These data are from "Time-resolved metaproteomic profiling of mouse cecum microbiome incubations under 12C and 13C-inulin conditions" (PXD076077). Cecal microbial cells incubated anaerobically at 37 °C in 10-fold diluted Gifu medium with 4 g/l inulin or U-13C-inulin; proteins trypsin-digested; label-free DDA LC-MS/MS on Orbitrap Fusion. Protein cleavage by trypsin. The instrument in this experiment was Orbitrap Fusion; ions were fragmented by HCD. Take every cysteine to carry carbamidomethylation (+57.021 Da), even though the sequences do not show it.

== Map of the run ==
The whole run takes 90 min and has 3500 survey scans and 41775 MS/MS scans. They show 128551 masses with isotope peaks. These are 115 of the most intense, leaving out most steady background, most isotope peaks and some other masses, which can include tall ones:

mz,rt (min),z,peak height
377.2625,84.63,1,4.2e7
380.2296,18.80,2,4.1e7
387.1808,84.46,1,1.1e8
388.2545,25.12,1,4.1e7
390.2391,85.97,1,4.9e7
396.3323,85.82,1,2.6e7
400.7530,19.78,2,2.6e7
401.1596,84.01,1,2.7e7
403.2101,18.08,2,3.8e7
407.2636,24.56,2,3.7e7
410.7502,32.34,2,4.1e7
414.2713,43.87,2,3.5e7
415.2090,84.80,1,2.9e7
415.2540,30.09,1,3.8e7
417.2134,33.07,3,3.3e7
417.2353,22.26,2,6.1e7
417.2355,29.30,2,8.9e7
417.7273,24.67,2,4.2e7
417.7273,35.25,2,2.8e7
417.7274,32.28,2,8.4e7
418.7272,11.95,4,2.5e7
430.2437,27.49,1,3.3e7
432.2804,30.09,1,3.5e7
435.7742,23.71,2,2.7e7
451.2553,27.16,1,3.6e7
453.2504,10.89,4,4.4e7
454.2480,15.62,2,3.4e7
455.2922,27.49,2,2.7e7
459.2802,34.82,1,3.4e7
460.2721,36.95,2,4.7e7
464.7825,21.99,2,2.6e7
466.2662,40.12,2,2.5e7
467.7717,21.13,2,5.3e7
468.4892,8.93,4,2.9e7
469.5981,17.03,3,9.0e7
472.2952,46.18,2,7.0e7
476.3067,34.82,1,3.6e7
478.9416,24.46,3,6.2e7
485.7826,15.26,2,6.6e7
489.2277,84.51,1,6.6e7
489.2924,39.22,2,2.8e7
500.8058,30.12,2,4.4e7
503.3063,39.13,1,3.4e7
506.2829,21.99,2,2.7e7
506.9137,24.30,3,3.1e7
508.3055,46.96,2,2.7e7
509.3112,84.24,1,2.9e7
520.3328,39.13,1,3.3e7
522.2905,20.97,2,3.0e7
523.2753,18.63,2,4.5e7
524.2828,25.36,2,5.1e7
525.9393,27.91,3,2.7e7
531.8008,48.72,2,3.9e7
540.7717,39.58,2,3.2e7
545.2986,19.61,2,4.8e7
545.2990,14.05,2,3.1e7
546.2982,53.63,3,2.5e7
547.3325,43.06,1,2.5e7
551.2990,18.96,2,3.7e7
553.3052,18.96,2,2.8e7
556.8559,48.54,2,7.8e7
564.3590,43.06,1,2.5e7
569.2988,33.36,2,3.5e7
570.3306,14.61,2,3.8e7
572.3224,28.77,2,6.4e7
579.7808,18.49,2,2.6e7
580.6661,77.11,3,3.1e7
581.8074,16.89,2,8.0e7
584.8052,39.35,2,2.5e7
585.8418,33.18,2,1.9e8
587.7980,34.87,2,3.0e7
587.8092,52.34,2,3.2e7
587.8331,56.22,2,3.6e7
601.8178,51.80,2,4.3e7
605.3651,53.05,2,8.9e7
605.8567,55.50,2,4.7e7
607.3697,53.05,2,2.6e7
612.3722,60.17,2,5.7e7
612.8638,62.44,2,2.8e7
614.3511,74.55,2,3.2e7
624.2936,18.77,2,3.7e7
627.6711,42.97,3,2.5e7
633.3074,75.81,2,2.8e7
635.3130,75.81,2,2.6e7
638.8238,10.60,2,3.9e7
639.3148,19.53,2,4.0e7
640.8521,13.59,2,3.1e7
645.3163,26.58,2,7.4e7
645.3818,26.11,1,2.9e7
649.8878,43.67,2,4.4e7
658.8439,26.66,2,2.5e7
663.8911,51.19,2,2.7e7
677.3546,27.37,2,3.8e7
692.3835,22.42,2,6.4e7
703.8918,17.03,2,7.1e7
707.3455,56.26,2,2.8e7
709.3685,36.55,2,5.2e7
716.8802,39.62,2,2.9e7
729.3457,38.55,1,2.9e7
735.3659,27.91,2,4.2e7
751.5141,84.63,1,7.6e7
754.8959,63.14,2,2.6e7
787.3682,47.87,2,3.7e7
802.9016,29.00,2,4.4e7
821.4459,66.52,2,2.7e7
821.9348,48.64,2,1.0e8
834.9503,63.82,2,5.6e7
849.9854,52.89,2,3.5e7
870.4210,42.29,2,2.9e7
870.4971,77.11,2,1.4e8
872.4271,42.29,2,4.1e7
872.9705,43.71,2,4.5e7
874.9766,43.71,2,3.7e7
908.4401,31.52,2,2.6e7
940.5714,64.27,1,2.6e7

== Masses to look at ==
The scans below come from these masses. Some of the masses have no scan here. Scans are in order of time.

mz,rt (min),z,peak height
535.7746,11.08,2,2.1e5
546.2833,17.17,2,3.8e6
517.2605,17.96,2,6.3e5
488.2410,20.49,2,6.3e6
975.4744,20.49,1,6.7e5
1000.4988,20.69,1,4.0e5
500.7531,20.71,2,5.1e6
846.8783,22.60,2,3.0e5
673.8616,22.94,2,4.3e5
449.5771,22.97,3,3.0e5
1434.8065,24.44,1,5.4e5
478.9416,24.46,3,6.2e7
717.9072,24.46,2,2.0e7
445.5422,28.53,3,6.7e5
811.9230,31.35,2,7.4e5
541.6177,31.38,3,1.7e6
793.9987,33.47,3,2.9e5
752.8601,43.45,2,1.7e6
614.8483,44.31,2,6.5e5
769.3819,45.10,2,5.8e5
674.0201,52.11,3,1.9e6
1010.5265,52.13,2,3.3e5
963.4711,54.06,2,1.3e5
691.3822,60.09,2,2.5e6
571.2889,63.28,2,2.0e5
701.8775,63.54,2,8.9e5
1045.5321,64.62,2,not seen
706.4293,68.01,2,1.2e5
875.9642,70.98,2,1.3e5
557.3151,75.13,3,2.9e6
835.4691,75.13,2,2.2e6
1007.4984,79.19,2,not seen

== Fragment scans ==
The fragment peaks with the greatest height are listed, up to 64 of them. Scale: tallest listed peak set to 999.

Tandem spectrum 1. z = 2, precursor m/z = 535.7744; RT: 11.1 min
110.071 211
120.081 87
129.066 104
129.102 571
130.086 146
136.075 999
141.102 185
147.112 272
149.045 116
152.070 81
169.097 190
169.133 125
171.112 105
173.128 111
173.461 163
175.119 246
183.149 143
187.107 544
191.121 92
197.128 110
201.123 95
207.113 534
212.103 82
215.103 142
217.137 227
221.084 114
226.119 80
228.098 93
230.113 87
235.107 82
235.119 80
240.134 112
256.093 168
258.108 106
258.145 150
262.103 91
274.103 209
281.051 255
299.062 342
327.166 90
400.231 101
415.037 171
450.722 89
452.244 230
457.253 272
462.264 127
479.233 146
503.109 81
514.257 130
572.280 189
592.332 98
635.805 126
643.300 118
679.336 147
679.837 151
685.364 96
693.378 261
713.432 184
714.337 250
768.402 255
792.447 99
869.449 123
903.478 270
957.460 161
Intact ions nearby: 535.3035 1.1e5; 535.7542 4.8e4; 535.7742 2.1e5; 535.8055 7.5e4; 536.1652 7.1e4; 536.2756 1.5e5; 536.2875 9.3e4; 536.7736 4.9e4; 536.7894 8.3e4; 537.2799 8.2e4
Fragment ions: immonium H (110.071) | b2 (171.112) | y1 (175.119) | b3-H2O (240.134) | b3 (258.145) | y8^2+ (450.722) | y9^2+ (479.233) | y4 (514.257) | y5 (643.300) | y6 (714.337) | y9 (957.460)
Sequence: IGSVAEHMAR
Match probability: 90%

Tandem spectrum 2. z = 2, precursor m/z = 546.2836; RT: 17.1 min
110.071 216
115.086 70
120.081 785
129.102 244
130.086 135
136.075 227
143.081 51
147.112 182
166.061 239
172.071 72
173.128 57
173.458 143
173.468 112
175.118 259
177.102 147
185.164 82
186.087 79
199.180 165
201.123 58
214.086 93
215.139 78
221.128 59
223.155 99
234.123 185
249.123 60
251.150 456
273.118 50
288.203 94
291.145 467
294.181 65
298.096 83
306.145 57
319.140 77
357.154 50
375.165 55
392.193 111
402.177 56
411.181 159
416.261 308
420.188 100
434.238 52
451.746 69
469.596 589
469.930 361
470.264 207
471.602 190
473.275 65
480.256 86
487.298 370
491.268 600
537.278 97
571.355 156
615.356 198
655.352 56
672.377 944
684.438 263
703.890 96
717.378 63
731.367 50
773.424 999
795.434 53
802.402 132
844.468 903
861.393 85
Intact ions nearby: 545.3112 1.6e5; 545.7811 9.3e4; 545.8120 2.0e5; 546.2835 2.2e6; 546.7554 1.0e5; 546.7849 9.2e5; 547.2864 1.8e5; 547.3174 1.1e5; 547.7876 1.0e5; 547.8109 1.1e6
Fragment ions: immonium F (120.081) | b3 (172.071) | y1 (175.118) | y2 (288.203) | a4 (291.145) | internal GFT (306.145) | b4 (319.140) | a5 (392.193) | b5-H2O (402.177) | y4 (416.261) | b5 (420.188) | y9-H2O^2+ (451.746) | y10-H2O^2+ (480.256) | y5 (487.298) | precursor-H2O^2+ (537.278) | y6 (615.356) | y7-NH3 (655.352) | y7 (672.377) | y8 (773.424)
Sequence: GGGFTGQAGAIR
Match probability: 99%

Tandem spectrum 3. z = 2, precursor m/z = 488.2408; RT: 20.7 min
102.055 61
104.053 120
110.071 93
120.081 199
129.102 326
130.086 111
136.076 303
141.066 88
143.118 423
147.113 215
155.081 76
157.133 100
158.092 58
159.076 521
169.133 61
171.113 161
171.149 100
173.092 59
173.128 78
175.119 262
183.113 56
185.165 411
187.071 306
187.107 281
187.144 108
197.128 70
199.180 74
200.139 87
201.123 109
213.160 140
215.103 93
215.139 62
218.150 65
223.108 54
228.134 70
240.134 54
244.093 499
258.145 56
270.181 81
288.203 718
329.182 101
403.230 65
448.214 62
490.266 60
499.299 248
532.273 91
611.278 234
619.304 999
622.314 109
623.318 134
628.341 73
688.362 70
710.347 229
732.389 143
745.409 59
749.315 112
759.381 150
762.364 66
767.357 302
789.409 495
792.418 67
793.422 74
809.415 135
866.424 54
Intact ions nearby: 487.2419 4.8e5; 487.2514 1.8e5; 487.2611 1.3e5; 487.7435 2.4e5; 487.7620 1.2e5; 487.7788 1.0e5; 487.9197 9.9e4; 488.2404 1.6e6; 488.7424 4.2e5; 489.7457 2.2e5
Fragment ions: immonium E (102.055) | y1-NH3 (158.092) | a2 (159.076) | y1 (175.119) | b2 (187.071) | internal GIS-H2O (240.134) | b3 (244.093) | internal GIS (258.145) | y2 (288.203) | internal AGIS (329.182) | y3 (403.230) | y4 (532.273) | y5 (619.304) | y6 (732.389) | y7 (789.409)
Sequence: DAGISEDIR
Match probability: 99%

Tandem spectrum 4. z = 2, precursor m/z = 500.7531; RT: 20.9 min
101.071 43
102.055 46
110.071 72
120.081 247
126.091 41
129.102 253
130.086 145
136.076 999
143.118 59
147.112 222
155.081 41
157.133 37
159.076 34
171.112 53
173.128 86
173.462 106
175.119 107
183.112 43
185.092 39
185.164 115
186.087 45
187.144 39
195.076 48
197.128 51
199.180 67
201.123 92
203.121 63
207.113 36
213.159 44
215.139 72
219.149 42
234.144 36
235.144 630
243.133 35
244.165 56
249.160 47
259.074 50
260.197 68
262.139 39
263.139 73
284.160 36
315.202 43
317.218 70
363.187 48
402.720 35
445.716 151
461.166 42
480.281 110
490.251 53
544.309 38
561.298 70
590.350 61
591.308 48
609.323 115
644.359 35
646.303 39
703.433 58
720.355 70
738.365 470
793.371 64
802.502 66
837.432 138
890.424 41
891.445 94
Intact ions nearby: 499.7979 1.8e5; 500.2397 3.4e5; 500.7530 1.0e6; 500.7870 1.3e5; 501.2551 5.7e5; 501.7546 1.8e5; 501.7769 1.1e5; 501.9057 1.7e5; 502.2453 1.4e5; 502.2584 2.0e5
Fragment ions: immonium E (102.055) | y1-H2O (129.102) | y1-NH3 (130.086) | immonium Y (136.076) | internal GI-CO (143.118) | y1 (147.112) | internal GI (171.112) | a2 (235.144) | y2 (260.197) | b2 (263.139) | y3 (317.218) | y4 (480.281) | y5-H2O (591.308) | y5 (609.323) | y6-H2O (720.355) | y6 (738.365) | y7 (837.432)
Sequence: YVEEYGIK
Match probability: 99%

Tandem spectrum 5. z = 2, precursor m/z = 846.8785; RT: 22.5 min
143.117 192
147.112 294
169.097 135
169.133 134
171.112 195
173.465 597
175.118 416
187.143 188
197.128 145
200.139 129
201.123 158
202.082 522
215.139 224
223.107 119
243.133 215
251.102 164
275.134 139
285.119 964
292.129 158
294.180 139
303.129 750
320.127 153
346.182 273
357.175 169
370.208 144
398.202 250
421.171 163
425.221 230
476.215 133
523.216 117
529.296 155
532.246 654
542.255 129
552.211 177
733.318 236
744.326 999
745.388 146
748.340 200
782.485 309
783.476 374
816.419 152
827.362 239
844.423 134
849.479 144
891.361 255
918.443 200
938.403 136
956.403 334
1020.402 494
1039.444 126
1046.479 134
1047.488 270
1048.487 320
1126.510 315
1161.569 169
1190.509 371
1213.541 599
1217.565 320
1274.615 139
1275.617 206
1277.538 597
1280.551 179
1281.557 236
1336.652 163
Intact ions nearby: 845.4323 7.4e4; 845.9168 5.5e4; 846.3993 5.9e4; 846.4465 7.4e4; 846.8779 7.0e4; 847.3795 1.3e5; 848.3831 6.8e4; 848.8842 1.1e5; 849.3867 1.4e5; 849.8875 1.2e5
Fragment ions: internal GI-CO (143.117) | internal GI (171.112) | y1 (175.118) | internal TI-CO (187.143) | internal TI-H2O (197.128) | internal IS (201.123) | b2 (202.082) | internal TI (215.139) | internal IE (243.133) | a3 (275.134) | b3-H2O (285.119) | b3 (303.129) | y3 (346.182) | b4-H2O (398.202) | y5 (532.246) | b6-H2O (542.255) | y7 (744.326) | y8-CH4SO (827.362) | y8 (891.361) | y9-CH4SO (956.403) | y9 (1020.402) | b10 (1046.479) | y11-CH4SO (1126.510) | y11 (1190.509) | y12-CH4SO (1213.541) | y12 (1277.538)
Sequence: SNTISGIEM[Oxidation]PDGENGR
Match probability: 99%

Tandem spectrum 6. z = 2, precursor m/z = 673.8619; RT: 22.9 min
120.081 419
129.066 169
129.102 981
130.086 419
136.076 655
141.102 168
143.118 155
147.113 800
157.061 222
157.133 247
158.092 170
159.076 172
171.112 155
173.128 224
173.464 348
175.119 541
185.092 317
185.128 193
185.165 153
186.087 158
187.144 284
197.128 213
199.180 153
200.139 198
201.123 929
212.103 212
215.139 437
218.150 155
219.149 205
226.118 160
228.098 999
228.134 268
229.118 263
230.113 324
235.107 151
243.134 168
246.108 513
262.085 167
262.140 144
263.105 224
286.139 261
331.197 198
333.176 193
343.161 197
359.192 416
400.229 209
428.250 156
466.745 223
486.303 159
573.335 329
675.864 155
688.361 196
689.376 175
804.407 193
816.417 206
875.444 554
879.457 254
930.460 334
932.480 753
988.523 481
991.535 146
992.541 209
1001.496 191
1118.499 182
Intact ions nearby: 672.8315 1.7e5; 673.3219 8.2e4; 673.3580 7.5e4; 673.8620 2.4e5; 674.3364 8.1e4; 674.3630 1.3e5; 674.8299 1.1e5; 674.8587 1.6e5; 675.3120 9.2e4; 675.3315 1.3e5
Fragment ions: y1-H2O (129.102) | y1-NH3 (130.086) | y1 (147.113) | b2-H2O (157.061) | b3-H2O (228.098) | b3 (246.108) | y2 (262.140) | a4 (331.197) | y3 (333.176) | b4 (359.192) | internal LADK (428.250) | y6 (689.376) | y7 (804.407) | y8 (875.444) | y9 (988.523)
Sequence: SSALLADKIDADK
Match probability: 99%

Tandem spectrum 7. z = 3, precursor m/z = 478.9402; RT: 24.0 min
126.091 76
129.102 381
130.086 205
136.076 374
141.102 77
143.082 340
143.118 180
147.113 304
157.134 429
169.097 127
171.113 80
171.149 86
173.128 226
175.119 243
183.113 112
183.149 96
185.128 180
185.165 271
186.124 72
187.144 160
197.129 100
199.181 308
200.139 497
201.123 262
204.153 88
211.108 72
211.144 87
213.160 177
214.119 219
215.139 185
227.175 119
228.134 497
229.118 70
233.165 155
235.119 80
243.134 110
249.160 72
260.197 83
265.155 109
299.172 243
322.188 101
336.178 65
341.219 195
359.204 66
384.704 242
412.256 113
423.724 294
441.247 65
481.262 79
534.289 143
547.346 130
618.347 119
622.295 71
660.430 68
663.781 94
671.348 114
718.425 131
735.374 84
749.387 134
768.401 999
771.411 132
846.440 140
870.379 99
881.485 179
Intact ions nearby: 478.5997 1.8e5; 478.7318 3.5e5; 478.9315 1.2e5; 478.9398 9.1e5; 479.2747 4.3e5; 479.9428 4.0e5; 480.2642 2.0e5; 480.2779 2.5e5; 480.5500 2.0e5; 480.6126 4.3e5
Fragment ions: y1-H2O (129.102) | y1-NH3 (130.086) | b2 (143.082) | y1 (147.113) | a3 (186.124) | y2-H2O (200.139) | y2-NH3 (201.123) | b3 (214.119) | internal AIN (299.172) | y7^2+ (336.178) | internal INI (341.219) | y8^2+ (384.704) | internal AINI (412.256) | b5 (441.247) | y6 (534.289) | y7 (671.348) | y8 (768.401) | y9 (881.485)
Sequence: AAAINIIPHSTGAAK
Match probability: 99%

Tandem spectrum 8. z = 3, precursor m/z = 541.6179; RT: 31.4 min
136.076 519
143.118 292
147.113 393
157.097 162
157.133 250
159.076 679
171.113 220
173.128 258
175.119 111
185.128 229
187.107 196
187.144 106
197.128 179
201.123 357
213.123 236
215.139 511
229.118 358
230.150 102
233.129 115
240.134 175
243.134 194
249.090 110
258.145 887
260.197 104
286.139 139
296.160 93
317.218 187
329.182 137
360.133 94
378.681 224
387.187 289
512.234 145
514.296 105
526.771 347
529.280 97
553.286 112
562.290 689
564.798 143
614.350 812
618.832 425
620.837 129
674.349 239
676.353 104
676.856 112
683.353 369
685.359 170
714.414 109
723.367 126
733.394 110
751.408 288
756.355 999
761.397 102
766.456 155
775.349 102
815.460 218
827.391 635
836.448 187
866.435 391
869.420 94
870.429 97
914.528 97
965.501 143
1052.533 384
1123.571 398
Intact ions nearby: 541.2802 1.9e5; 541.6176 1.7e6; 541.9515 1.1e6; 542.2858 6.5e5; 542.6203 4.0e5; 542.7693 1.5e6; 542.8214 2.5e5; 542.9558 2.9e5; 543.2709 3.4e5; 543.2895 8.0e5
Fragment ions: internal GL-CO (143.118) | y1 (147.113) | internal GV (157.097) | internal IA-CO (157.133) | b2 (159.076) | internal GL (171.113) | internal IA (185.128) | internal SV (187.107) | internal VE-CO (201.123) | internal EI-CO (215.139) | internal VE (229.118) | a3 (230.150) | b3-H2O (240.134) | internal EI (243.134) | b3 (258.145) | y2 (260.197) | internal GVE (286.139) | y3 (317.218) | b4 (387.187) | y10^2+ (526.771) | y11-H2O^2+ (553.286) | y11^2+ (562.290) | y6 (614.350) | y12^2+ (618.832) | y13-H2O^2+ (674.349) | y13^2+ (683.353) | y7-H2O (733.394) | y7 (751.408) | y15^2+ (761.397) | y8 (866.435) | y9 (965.501) | y10 (1052.533) | y11 (1123.571)
Sequence: TGVEIASVDHPAEGLK
Match probability: 99%

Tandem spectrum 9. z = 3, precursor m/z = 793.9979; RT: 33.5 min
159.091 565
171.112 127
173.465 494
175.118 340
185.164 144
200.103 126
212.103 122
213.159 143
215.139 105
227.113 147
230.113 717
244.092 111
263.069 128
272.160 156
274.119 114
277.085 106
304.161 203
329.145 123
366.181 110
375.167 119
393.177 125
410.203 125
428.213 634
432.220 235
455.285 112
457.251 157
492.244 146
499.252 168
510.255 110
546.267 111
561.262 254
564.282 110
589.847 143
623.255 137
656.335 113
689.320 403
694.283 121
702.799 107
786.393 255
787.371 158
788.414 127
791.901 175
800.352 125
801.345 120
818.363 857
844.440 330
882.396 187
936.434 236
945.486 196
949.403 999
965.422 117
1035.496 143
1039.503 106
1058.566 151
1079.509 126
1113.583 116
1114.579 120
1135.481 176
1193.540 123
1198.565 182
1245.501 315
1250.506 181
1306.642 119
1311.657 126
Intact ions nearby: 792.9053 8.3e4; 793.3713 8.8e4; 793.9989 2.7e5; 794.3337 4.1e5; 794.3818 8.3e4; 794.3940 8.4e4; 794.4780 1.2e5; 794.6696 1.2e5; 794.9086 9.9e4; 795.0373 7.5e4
Fragment ions: immonium W (159.091) | b2 (171.112) | y1 (175.118) | internal GTA-H2O (212.103) | internal GTA (230.113) | y2 (304.161) | y3 (432.220) | y4 (561.262) | b12^2+ (623.255) | y5 (689.320) | y6-H2O (800.352) | y6 (818.363) | b9 (882.396) | y7 (949.403) | b10-H2O (965.422) | y8 (1135.481) | b12 (1245.501) | y9 (1250.506)
Sequence: IGDTHEGTATM[Oxidation]DWMEQEQER
Match probability: 99%

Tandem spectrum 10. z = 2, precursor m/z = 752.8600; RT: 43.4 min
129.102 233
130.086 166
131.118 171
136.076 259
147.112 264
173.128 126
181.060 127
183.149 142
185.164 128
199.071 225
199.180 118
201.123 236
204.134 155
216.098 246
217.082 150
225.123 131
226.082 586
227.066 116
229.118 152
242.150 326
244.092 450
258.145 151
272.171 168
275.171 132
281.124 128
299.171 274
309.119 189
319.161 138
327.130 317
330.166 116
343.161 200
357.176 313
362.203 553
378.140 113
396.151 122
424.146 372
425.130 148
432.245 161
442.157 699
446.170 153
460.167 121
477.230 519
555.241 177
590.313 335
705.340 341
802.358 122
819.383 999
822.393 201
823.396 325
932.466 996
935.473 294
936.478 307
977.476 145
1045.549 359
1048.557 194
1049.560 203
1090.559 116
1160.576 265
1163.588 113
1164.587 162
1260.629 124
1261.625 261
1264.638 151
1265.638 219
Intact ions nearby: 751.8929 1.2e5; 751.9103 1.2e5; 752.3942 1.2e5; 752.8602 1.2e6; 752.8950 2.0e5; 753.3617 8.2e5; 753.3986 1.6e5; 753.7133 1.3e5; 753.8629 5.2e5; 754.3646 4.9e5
Fragment ions: y1-H2O (129.102) | y1-NH3 (130.086) | y1 (147.112) | internal TD-H2O (199.071) | internal DL-CO (201.123) | a2 (216.098) | internal TD (217.082) | b2-H2O (226.082) | b2-NH3 (227.066) | internal DL (229.118) | b2 (244.092) | y2-NH3 (258.145) | y2 (275.171) | b3-H2O (327.130) | internal TDL (330.166) | internal LND (343.161) | y3 (362.203) | b4-H2O (442.157) | b4 (460.167) | y4 (477.230) | b5-H2O (555.241) | y5 (590.313) | y6 (705.340) | y7-NH3 (802.358) | y7 (819.383) | y8 (932.466) | y9 (1045.549) | y10 (1160.576) | y11 (1261.625)
Sequence: ENTDLLNDIDSQK
Match probability: 99%

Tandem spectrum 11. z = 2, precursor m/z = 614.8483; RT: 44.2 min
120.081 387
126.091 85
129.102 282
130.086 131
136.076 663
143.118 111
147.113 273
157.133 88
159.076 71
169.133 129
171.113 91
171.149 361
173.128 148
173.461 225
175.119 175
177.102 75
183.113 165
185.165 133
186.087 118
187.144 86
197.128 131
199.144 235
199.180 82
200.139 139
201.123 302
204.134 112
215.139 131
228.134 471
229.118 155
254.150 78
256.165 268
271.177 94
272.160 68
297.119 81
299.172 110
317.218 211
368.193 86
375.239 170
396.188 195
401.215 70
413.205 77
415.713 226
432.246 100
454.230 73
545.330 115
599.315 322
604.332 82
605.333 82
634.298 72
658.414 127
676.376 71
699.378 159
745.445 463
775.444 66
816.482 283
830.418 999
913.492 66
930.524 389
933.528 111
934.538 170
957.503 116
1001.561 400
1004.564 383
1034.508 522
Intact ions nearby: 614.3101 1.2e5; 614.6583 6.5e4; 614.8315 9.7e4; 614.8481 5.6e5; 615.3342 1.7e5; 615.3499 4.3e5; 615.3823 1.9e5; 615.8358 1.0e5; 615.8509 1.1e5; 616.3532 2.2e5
Fragment ions: y1-H2O (129.102) | y1-NH3 (130.086) | y1 (147.113) | a3 (200.139) | b3 (228.134) | internal ASL-H2O (254.150) | a4 (271.177) | internal ASL (272.160) | b4 (299.172) | y3 (317.218) | b5-NH3 (396.188) | y4 (432.246) | y5 (545.330) | y6 (658.414) | y7 (745.445) | y8 (816.482) | y9-NH3 (913.492) | y9 (930.524) | y10 (1001.561)
Sequence: AGVANASLLDGIK
Match probability: 99%

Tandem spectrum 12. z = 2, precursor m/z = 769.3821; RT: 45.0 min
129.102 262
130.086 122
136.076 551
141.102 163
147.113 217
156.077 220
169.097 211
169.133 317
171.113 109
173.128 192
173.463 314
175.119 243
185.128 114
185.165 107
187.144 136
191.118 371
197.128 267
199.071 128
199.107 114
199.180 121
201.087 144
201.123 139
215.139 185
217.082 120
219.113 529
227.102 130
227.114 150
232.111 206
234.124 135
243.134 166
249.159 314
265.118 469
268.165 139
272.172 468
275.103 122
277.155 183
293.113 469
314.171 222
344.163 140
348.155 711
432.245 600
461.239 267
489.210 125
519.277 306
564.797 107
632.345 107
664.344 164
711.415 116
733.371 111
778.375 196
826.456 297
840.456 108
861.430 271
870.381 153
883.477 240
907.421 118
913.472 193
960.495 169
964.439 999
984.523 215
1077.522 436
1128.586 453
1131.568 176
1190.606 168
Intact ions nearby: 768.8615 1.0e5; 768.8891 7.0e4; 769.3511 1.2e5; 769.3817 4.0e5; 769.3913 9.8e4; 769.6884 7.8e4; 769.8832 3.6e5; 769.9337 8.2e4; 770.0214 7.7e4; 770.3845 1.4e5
Fragment ions: nothing assigned
Sequence: none found

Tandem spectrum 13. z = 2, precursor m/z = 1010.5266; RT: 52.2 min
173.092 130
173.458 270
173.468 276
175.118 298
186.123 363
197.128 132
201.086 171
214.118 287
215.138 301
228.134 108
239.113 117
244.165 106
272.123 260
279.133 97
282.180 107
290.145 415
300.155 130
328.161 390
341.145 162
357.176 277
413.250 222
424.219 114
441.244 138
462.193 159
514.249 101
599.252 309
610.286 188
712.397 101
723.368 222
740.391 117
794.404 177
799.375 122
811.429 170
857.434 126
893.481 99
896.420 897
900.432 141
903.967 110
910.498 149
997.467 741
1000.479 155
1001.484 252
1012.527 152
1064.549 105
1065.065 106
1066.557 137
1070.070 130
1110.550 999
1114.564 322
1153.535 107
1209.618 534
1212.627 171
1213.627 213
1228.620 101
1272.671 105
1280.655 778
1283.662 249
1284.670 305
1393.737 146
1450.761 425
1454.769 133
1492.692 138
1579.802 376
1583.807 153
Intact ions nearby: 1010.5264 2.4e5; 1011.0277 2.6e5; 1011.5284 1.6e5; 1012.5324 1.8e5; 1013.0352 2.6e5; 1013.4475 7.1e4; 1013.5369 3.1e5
Fragment ions: y1 (175.118) | a2 (186.123) | internal IT-H2O (197.128) | b2 (214.118) | internal IT (215.138) | internal GGI (228.134) | y2 (290.145) | internal GIE (300.155) | b4 (328.161) | internal GGIE (357.176) | a5 (413.250) | b5-NH3 (424.219) | b5 (441.244) | y4 (462.193) | y5 (599.252) | b7-NH3 (610.286) | a8 (712.397) | b8-NH3 (723.368) | b8 (740.391) | b9-NH3 (794.404) | y7 (799.375) | b9 (811.429) | b18-NH3^2+ (857.434) | y8 (896.420) | y18^2+ (903.967) | b10 (910.498) | y9 (997.467) | y10 (1110.550) | y11 (1209.618) | y12 (1280.655) | y13 (1393.737) | y14 (1450.761) | y15 (1579.802)
Sequence: NVGGIEGLAVITPTVHGDDR
Match probability: 99%

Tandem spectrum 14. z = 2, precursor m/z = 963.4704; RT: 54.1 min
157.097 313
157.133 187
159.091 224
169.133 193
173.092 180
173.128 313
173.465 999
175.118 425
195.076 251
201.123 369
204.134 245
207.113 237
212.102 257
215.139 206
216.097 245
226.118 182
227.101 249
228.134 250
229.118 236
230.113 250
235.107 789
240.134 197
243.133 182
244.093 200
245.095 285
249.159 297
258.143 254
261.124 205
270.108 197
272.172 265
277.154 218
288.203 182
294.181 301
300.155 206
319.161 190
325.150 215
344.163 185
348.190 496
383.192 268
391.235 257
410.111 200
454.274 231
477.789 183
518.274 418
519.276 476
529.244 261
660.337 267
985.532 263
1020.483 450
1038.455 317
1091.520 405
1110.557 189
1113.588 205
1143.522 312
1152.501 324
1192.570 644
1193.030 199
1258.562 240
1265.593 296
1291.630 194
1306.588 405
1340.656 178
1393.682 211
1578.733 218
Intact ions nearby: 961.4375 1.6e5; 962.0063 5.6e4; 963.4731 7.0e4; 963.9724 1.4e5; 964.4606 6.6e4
Fragment ions: nothing assigned
Sequence: unidentified

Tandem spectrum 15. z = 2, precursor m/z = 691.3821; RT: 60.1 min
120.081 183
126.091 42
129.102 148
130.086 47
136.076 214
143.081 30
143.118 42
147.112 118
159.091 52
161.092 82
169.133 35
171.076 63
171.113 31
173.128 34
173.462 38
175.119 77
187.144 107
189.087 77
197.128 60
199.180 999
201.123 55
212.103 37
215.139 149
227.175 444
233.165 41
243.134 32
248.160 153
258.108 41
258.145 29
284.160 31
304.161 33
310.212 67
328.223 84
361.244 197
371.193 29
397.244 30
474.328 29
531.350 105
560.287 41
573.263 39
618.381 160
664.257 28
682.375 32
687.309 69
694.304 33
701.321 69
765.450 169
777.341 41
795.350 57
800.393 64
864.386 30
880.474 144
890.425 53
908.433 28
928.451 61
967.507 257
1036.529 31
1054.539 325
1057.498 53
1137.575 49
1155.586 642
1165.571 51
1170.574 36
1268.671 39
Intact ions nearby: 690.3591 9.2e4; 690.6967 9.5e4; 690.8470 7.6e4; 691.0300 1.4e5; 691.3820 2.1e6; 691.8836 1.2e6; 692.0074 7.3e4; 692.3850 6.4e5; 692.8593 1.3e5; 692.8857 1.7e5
Fragment ions: nothing assigned
Sequence: none found

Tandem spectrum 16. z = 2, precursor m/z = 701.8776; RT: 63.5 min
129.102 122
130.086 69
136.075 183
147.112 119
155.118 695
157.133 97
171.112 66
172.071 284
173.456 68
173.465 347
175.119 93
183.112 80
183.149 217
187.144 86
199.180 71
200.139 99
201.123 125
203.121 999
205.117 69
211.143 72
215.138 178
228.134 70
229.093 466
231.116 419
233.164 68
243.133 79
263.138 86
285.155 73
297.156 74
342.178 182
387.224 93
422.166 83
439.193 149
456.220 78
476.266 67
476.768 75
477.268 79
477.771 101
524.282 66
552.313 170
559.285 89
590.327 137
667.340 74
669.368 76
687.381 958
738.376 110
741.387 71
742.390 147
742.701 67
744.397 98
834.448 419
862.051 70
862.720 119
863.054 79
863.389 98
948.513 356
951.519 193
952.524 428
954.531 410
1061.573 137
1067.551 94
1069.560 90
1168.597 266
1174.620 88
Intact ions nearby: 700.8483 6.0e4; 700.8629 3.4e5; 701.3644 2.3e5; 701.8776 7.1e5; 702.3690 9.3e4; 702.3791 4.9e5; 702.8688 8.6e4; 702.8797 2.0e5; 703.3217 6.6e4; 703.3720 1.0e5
Fragment ions: y1-H2O (129.102) | y1-NH3 (130.086) | y1 (147.112) | b2 (172.071) | internal GGL (228.134) | b3 (229.093) | internal GLN (285.155) | b4 (342.178) | b5-NH3 (439.193) | b5 (456.220) | y5 (590.327) | y6 (687.381) | y7 (834.448) | y9 (1061.573)
Sequence: NGGLNIFPPFAQK
Match probability: 98%

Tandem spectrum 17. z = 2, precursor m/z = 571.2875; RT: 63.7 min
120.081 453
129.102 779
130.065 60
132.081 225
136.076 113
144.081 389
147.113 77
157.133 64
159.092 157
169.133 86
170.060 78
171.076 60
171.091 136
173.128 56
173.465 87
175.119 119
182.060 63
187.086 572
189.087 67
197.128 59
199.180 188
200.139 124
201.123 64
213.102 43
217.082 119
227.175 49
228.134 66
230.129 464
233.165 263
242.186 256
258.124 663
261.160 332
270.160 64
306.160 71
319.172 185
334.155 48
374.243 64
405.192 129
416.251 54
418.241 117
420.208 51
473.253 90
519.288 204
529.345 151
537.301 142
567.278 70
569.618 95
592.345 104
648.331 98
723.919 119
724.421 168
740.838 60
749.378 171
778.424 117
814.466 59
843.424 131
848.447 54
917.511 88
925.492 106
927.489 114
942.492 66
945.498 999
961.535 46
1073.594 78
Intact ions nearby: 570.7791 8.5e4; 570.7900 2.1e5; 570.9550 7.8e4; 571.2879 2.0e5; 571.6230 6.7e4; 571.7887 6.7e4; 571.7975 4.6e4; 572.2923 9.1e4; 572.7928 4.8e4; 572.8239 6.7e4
Fragment ions: immonium F (120.081) | y1-H2O (129.102) | y1 (147.113) | immonium W (159.092) | a2 (189.087) | b2 (217.082) | y2-H2O (242.186) | y5 (592.345) | y6 (778.424) | y7 (925.492)
Sequence: TDFWFNAIK
Match probability: 90%

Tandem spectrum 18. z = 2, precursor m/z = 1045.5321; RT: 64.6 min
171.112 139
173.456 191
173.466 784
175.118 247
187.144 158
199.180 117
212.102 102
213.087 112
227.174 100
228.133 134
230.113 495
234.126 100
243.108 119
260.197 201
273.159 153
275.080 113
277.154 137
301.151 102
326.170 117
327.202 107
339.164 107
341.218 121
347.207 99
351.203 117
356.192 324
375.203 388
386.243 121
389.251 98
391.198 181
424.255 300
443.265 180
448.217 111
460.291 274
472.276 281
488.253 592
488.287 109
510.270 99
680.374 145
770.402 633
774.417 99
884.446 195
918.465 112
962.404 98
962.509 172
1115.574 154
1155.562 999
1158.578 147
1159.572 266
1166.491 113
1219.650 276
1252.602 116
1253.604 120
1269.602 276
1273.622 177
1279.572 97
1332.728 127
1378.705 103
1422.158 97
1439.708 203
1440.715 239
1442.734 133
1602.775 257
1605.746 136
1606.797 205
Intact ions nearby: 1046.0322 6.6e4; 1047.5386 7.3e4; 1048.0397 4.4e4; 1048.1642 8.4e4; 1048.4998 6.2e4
Fragment ions: internal GIG (228.133) | y2 (260.197) | internal PDL (326.170) | internal GIGI (341.218) | a4 (347.207) | b4 (375.203) | internal GIYG (391.198) | internal YGLN (448.217) | a5 (460.291) | y4 (472.276) | b5 (488.287) | y7 (770.402) | y8 (884.446) | b9-NH3 (918.465) | y11 (1155.562) | y12 (1269.602) | y14 (1439.708) | y14 isotope (1440.715) | y15 (1602.775)
Sequence: FGIGIYGLNPSSNPNSPDLK
Match probability: 90%

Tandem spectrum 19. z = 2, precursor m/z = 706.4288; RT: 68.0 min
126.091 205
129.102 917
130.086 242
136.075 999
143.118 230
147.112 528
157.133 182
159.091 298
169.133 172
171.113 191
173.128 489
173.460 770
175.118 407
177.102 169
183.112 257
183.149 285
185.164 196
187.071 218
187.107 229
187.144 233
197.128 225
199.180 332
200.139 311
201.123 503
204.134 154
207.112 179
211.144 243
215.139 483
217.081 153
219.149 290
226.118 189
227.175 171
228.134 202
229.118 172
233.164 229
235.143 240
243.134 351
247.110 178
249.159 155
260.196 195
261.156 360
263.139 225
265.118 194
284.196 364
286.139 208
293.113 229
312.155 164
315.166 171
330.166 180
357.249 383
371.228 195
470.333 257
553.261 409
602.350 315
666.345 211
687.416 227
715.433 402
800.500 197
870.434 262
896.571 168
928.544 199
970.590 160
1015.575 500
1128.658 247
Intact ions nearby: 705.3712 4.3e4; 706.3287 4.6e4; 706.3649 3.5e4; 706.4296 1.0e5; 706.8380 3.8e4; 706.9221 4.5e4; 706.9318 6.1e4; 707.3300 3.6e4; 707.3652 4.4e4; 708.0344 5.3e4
Fragment ions: y1-H2O (129.102) | y1-NH3 (130.086) | a2 (143.118) | y1 (147.112) | b2 (171.113) | y2 (260.196) | b3 (284.196) | internal STP (286.139) | internal LSN (315.166) | y3 (357.249) | internal GILS (371.228) | y6 (602.350) | y7 (715.433) | y9 (928.544) | y10 (1015.575) | y11 (1128.658)
Sequence: LGILSNVIGSTPLK
Match probability: 99%

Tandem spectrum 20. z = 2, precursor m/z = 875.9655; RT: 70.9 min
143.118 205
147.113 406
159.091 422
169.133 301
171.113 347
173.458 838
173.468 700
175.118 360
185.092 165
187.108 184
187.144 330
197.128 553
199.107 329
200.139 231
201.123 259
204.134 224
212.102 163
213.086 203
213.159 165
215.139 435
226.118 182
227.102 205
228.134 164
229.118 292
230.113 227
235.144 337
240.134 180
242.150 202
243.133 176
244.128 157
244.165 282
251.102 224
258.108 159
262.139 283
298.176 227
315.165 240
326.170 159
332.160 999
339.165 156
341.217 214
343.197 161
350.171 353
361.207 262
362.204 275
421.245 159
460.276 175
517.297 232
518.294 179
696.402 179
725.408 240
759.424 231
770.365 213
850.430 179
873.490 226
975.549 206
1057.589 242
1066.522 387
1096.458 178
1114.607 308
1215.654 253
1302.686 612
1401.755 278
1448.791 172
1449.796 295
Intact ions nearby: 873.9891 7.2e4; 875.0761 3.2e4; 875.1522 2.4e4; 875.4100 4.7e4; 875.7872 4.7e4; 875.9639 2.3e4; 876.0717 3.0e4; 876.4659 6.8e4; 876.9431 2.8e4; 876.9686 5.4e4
Fragment ions: y1 (147.113) | b2 (187.108) | y2 (204.134) | internal GAL (242.150) | y3-H2O (315.165) | b3-H2O (332.160) | b3 (350.171) | y5 (517.297) | y7 (759.424) | y11 (1057.589) | y12 (1114.607) | y13 (1215.654) | y14 (1302.686) | y15 (1401.755)
Sequence: VSYVSTGGGALLEAIEGK
Match probability: 99%

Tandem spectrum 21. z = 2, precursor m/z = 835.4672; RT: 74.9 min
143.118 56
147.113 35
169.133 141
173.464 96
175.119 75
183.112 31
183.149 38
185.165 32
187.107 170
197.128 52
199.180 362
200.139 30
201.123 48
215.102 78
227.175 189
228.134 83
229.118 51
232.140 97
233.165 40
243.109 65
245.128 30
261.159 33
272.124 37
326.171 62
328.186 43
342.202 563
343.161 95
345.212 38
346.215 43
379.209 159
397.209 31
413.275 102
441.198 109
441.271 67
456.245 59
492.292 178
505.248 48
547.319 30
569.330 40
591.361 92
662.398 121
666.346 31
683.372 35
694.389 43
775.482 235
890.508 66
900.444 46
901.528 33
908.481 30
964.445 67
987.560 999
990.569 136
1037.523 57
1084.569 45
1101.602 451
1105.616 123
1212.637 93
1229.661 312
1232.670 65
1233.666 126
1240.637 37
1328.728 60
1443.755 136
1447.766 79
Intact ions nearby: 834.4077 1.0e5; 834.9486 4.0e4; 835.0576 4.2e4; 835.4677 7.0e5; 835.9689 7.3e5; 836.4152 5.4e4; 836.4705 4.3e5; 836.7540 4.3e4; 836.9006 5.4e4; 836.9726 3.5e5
Fragment ions: y1 (175.119) | internal DV-CO (187.107) | a2 (199.180) | internal VQ-CO (200.139) | internal ID-CO (201.123) | internal DV (215.102) | b2 (227.175) | internal VQ (228.134) | internal ID (229.118) | y2 (232.140) | internal IF-CO (233.165) | internal QN (243.109) | internal IF (261.159) | internal PDL (326.171) | internal IDV (328.186) | b3 (342.202) | internal DVQ (343.161) | y3 (379.209) | internal PDLA (397.209) | a4 (413.275) | b4 (441.271) | internal IDVQ (456.245) | y4 (492.292) | b5 (569.330) | y5 (591.361) | y6 (662.398) | b6-NH3 (666.346) | b6 (683.372) | y7 (775.482) | y8 (890.508) | y9 (987.560) | y10-NH3 (1084.569) | y10 (1101.602) | y11-NH3 (1212.637) | y11 (1229.661) | y12 (1328.728) | y13 (1443.755)
Sequence: LIDVQNPDLAVIFGR
Match probability: 99%

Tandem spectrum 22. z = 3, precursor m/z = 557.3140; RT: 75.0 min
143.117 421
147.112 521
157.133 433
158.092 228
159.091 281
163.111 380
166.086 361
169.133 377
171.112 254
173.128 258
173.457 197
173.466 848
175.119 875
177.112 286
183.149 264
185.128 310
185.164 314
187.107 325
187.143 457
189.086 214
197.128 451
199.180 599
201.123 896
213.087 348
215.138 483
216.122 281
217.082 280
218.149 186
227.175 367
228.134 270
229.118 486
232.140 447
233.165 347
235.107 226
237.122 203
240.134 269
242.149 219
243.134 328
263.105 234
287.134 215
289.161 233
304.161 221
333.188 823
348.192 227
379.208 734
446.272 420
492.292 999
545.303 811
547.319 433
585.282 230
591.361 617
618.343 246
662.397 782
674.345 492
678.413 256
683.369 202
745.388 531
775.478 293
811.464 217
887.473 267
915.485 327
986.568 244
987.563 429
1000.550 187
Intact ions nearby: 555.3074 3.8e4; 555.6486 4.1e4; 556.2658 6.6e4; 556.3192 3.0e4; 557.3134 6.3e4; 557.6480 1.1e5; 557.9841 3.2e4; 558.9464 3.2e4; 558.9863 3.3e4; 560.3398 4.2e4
Same neutral mass as scan 21, in a different charge state and at about the same time. The peaks in common include scan 21's y1, y2, y3, y4, y5, y6, y7 and y9.
Fragment ions: y1-NH3 (158.092) | y1 (175.119) | a2 (199.180) | b2 (227.175) | y2 (232.140) | y3 (379.208) | y4 (492.292) | y5 (591.361) | y6 (662.397) | b6 (683.369) | y7 (775.478) | y9 (987.563)
Sequence: LIDVQNPDLAVIFGR
Match probability: 99%
Probable second peptide in the scan: IGIASQALGLAEGALER [z=3] - b2 (171.112) | y2 (304.161) | y5 (545.303) | y6 (674.345) | y7 (745.388) | b9 (811.464) | y9 (915.485)

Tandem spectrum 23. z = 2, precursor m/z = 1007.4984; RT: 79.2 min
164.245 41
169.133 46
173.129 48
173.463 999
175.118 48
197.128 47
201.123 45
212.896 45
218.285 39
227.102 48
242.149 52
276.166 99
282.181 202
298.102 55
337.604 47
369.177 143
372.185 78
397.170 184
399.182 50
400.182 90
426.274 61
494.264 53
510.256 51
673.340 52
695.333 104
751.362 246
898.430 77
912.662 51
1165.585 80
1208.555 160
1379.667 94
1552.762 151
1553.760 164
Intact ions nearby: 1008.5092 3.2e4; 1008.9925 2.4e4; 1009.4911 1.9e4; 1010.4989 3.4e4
Fragment ions: nothing assigned
Sequence: unidentified

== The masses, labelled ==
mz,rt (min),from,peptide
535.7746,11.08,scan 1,IGSVAEHMAR
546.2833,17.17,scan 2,GGGFTGQAGAIR
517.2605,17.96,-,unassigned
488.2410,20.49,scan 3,DAGISEDIR
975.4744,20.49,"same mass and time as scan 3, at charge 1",DAGISEDIR
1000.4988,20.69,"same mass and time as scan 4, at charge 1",YVEEYGIK
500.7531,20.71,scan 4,YVEEYGIK
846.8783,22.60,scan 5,SNTISGIEM[Oxidation]PDGENGR
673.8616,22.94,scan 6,SSALLADKIDADK
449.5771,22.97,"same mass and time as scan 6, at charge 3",SSALLADKIDADK
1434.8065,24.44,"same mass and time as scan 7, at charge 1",AAAINIIPHSTGAAK
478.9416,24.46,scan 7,AAAINIIPHSTGAAK
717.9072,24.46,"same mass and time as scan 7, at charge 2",AAAINIIPHSTGAAK
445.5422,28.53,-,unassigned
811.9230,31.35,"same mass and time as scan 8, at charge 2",TGVEIASVDHPAEGLK
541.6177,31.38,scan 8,TGVEIASVDHPAEGLK
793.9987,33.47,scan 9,IGDTHEGTATM[Oxidation]DWMEQEQER
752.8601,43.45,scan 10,ENTDLLNDIDSQK
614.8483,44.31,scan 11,AGVANASLLDGIK
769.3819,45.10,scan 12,unassigned
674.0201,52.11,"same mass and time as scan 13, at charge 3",NVGGIEGLAVITPTVHGDDR
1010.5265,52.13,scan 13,NVGGIEGLAVITPTVHGDDR
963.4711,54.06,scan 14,unassigned
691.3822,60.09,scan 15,unassigned
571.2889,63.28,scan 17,TDFWFNAIK
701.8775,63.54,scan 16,NGGLNIFPPFAQK
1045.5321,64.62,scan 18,FGIGIYGLNPSSNPNSPDLK
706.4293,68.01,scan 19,LGILSNVIGSTPLK
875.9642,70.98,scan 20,VSYVSTGGGALLEAIEGK
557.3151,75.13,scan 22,LIDVQNPDLAVIFGR
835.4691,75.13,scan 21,LIDVQNPDLAVIFGR
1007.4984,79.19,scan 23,unassigned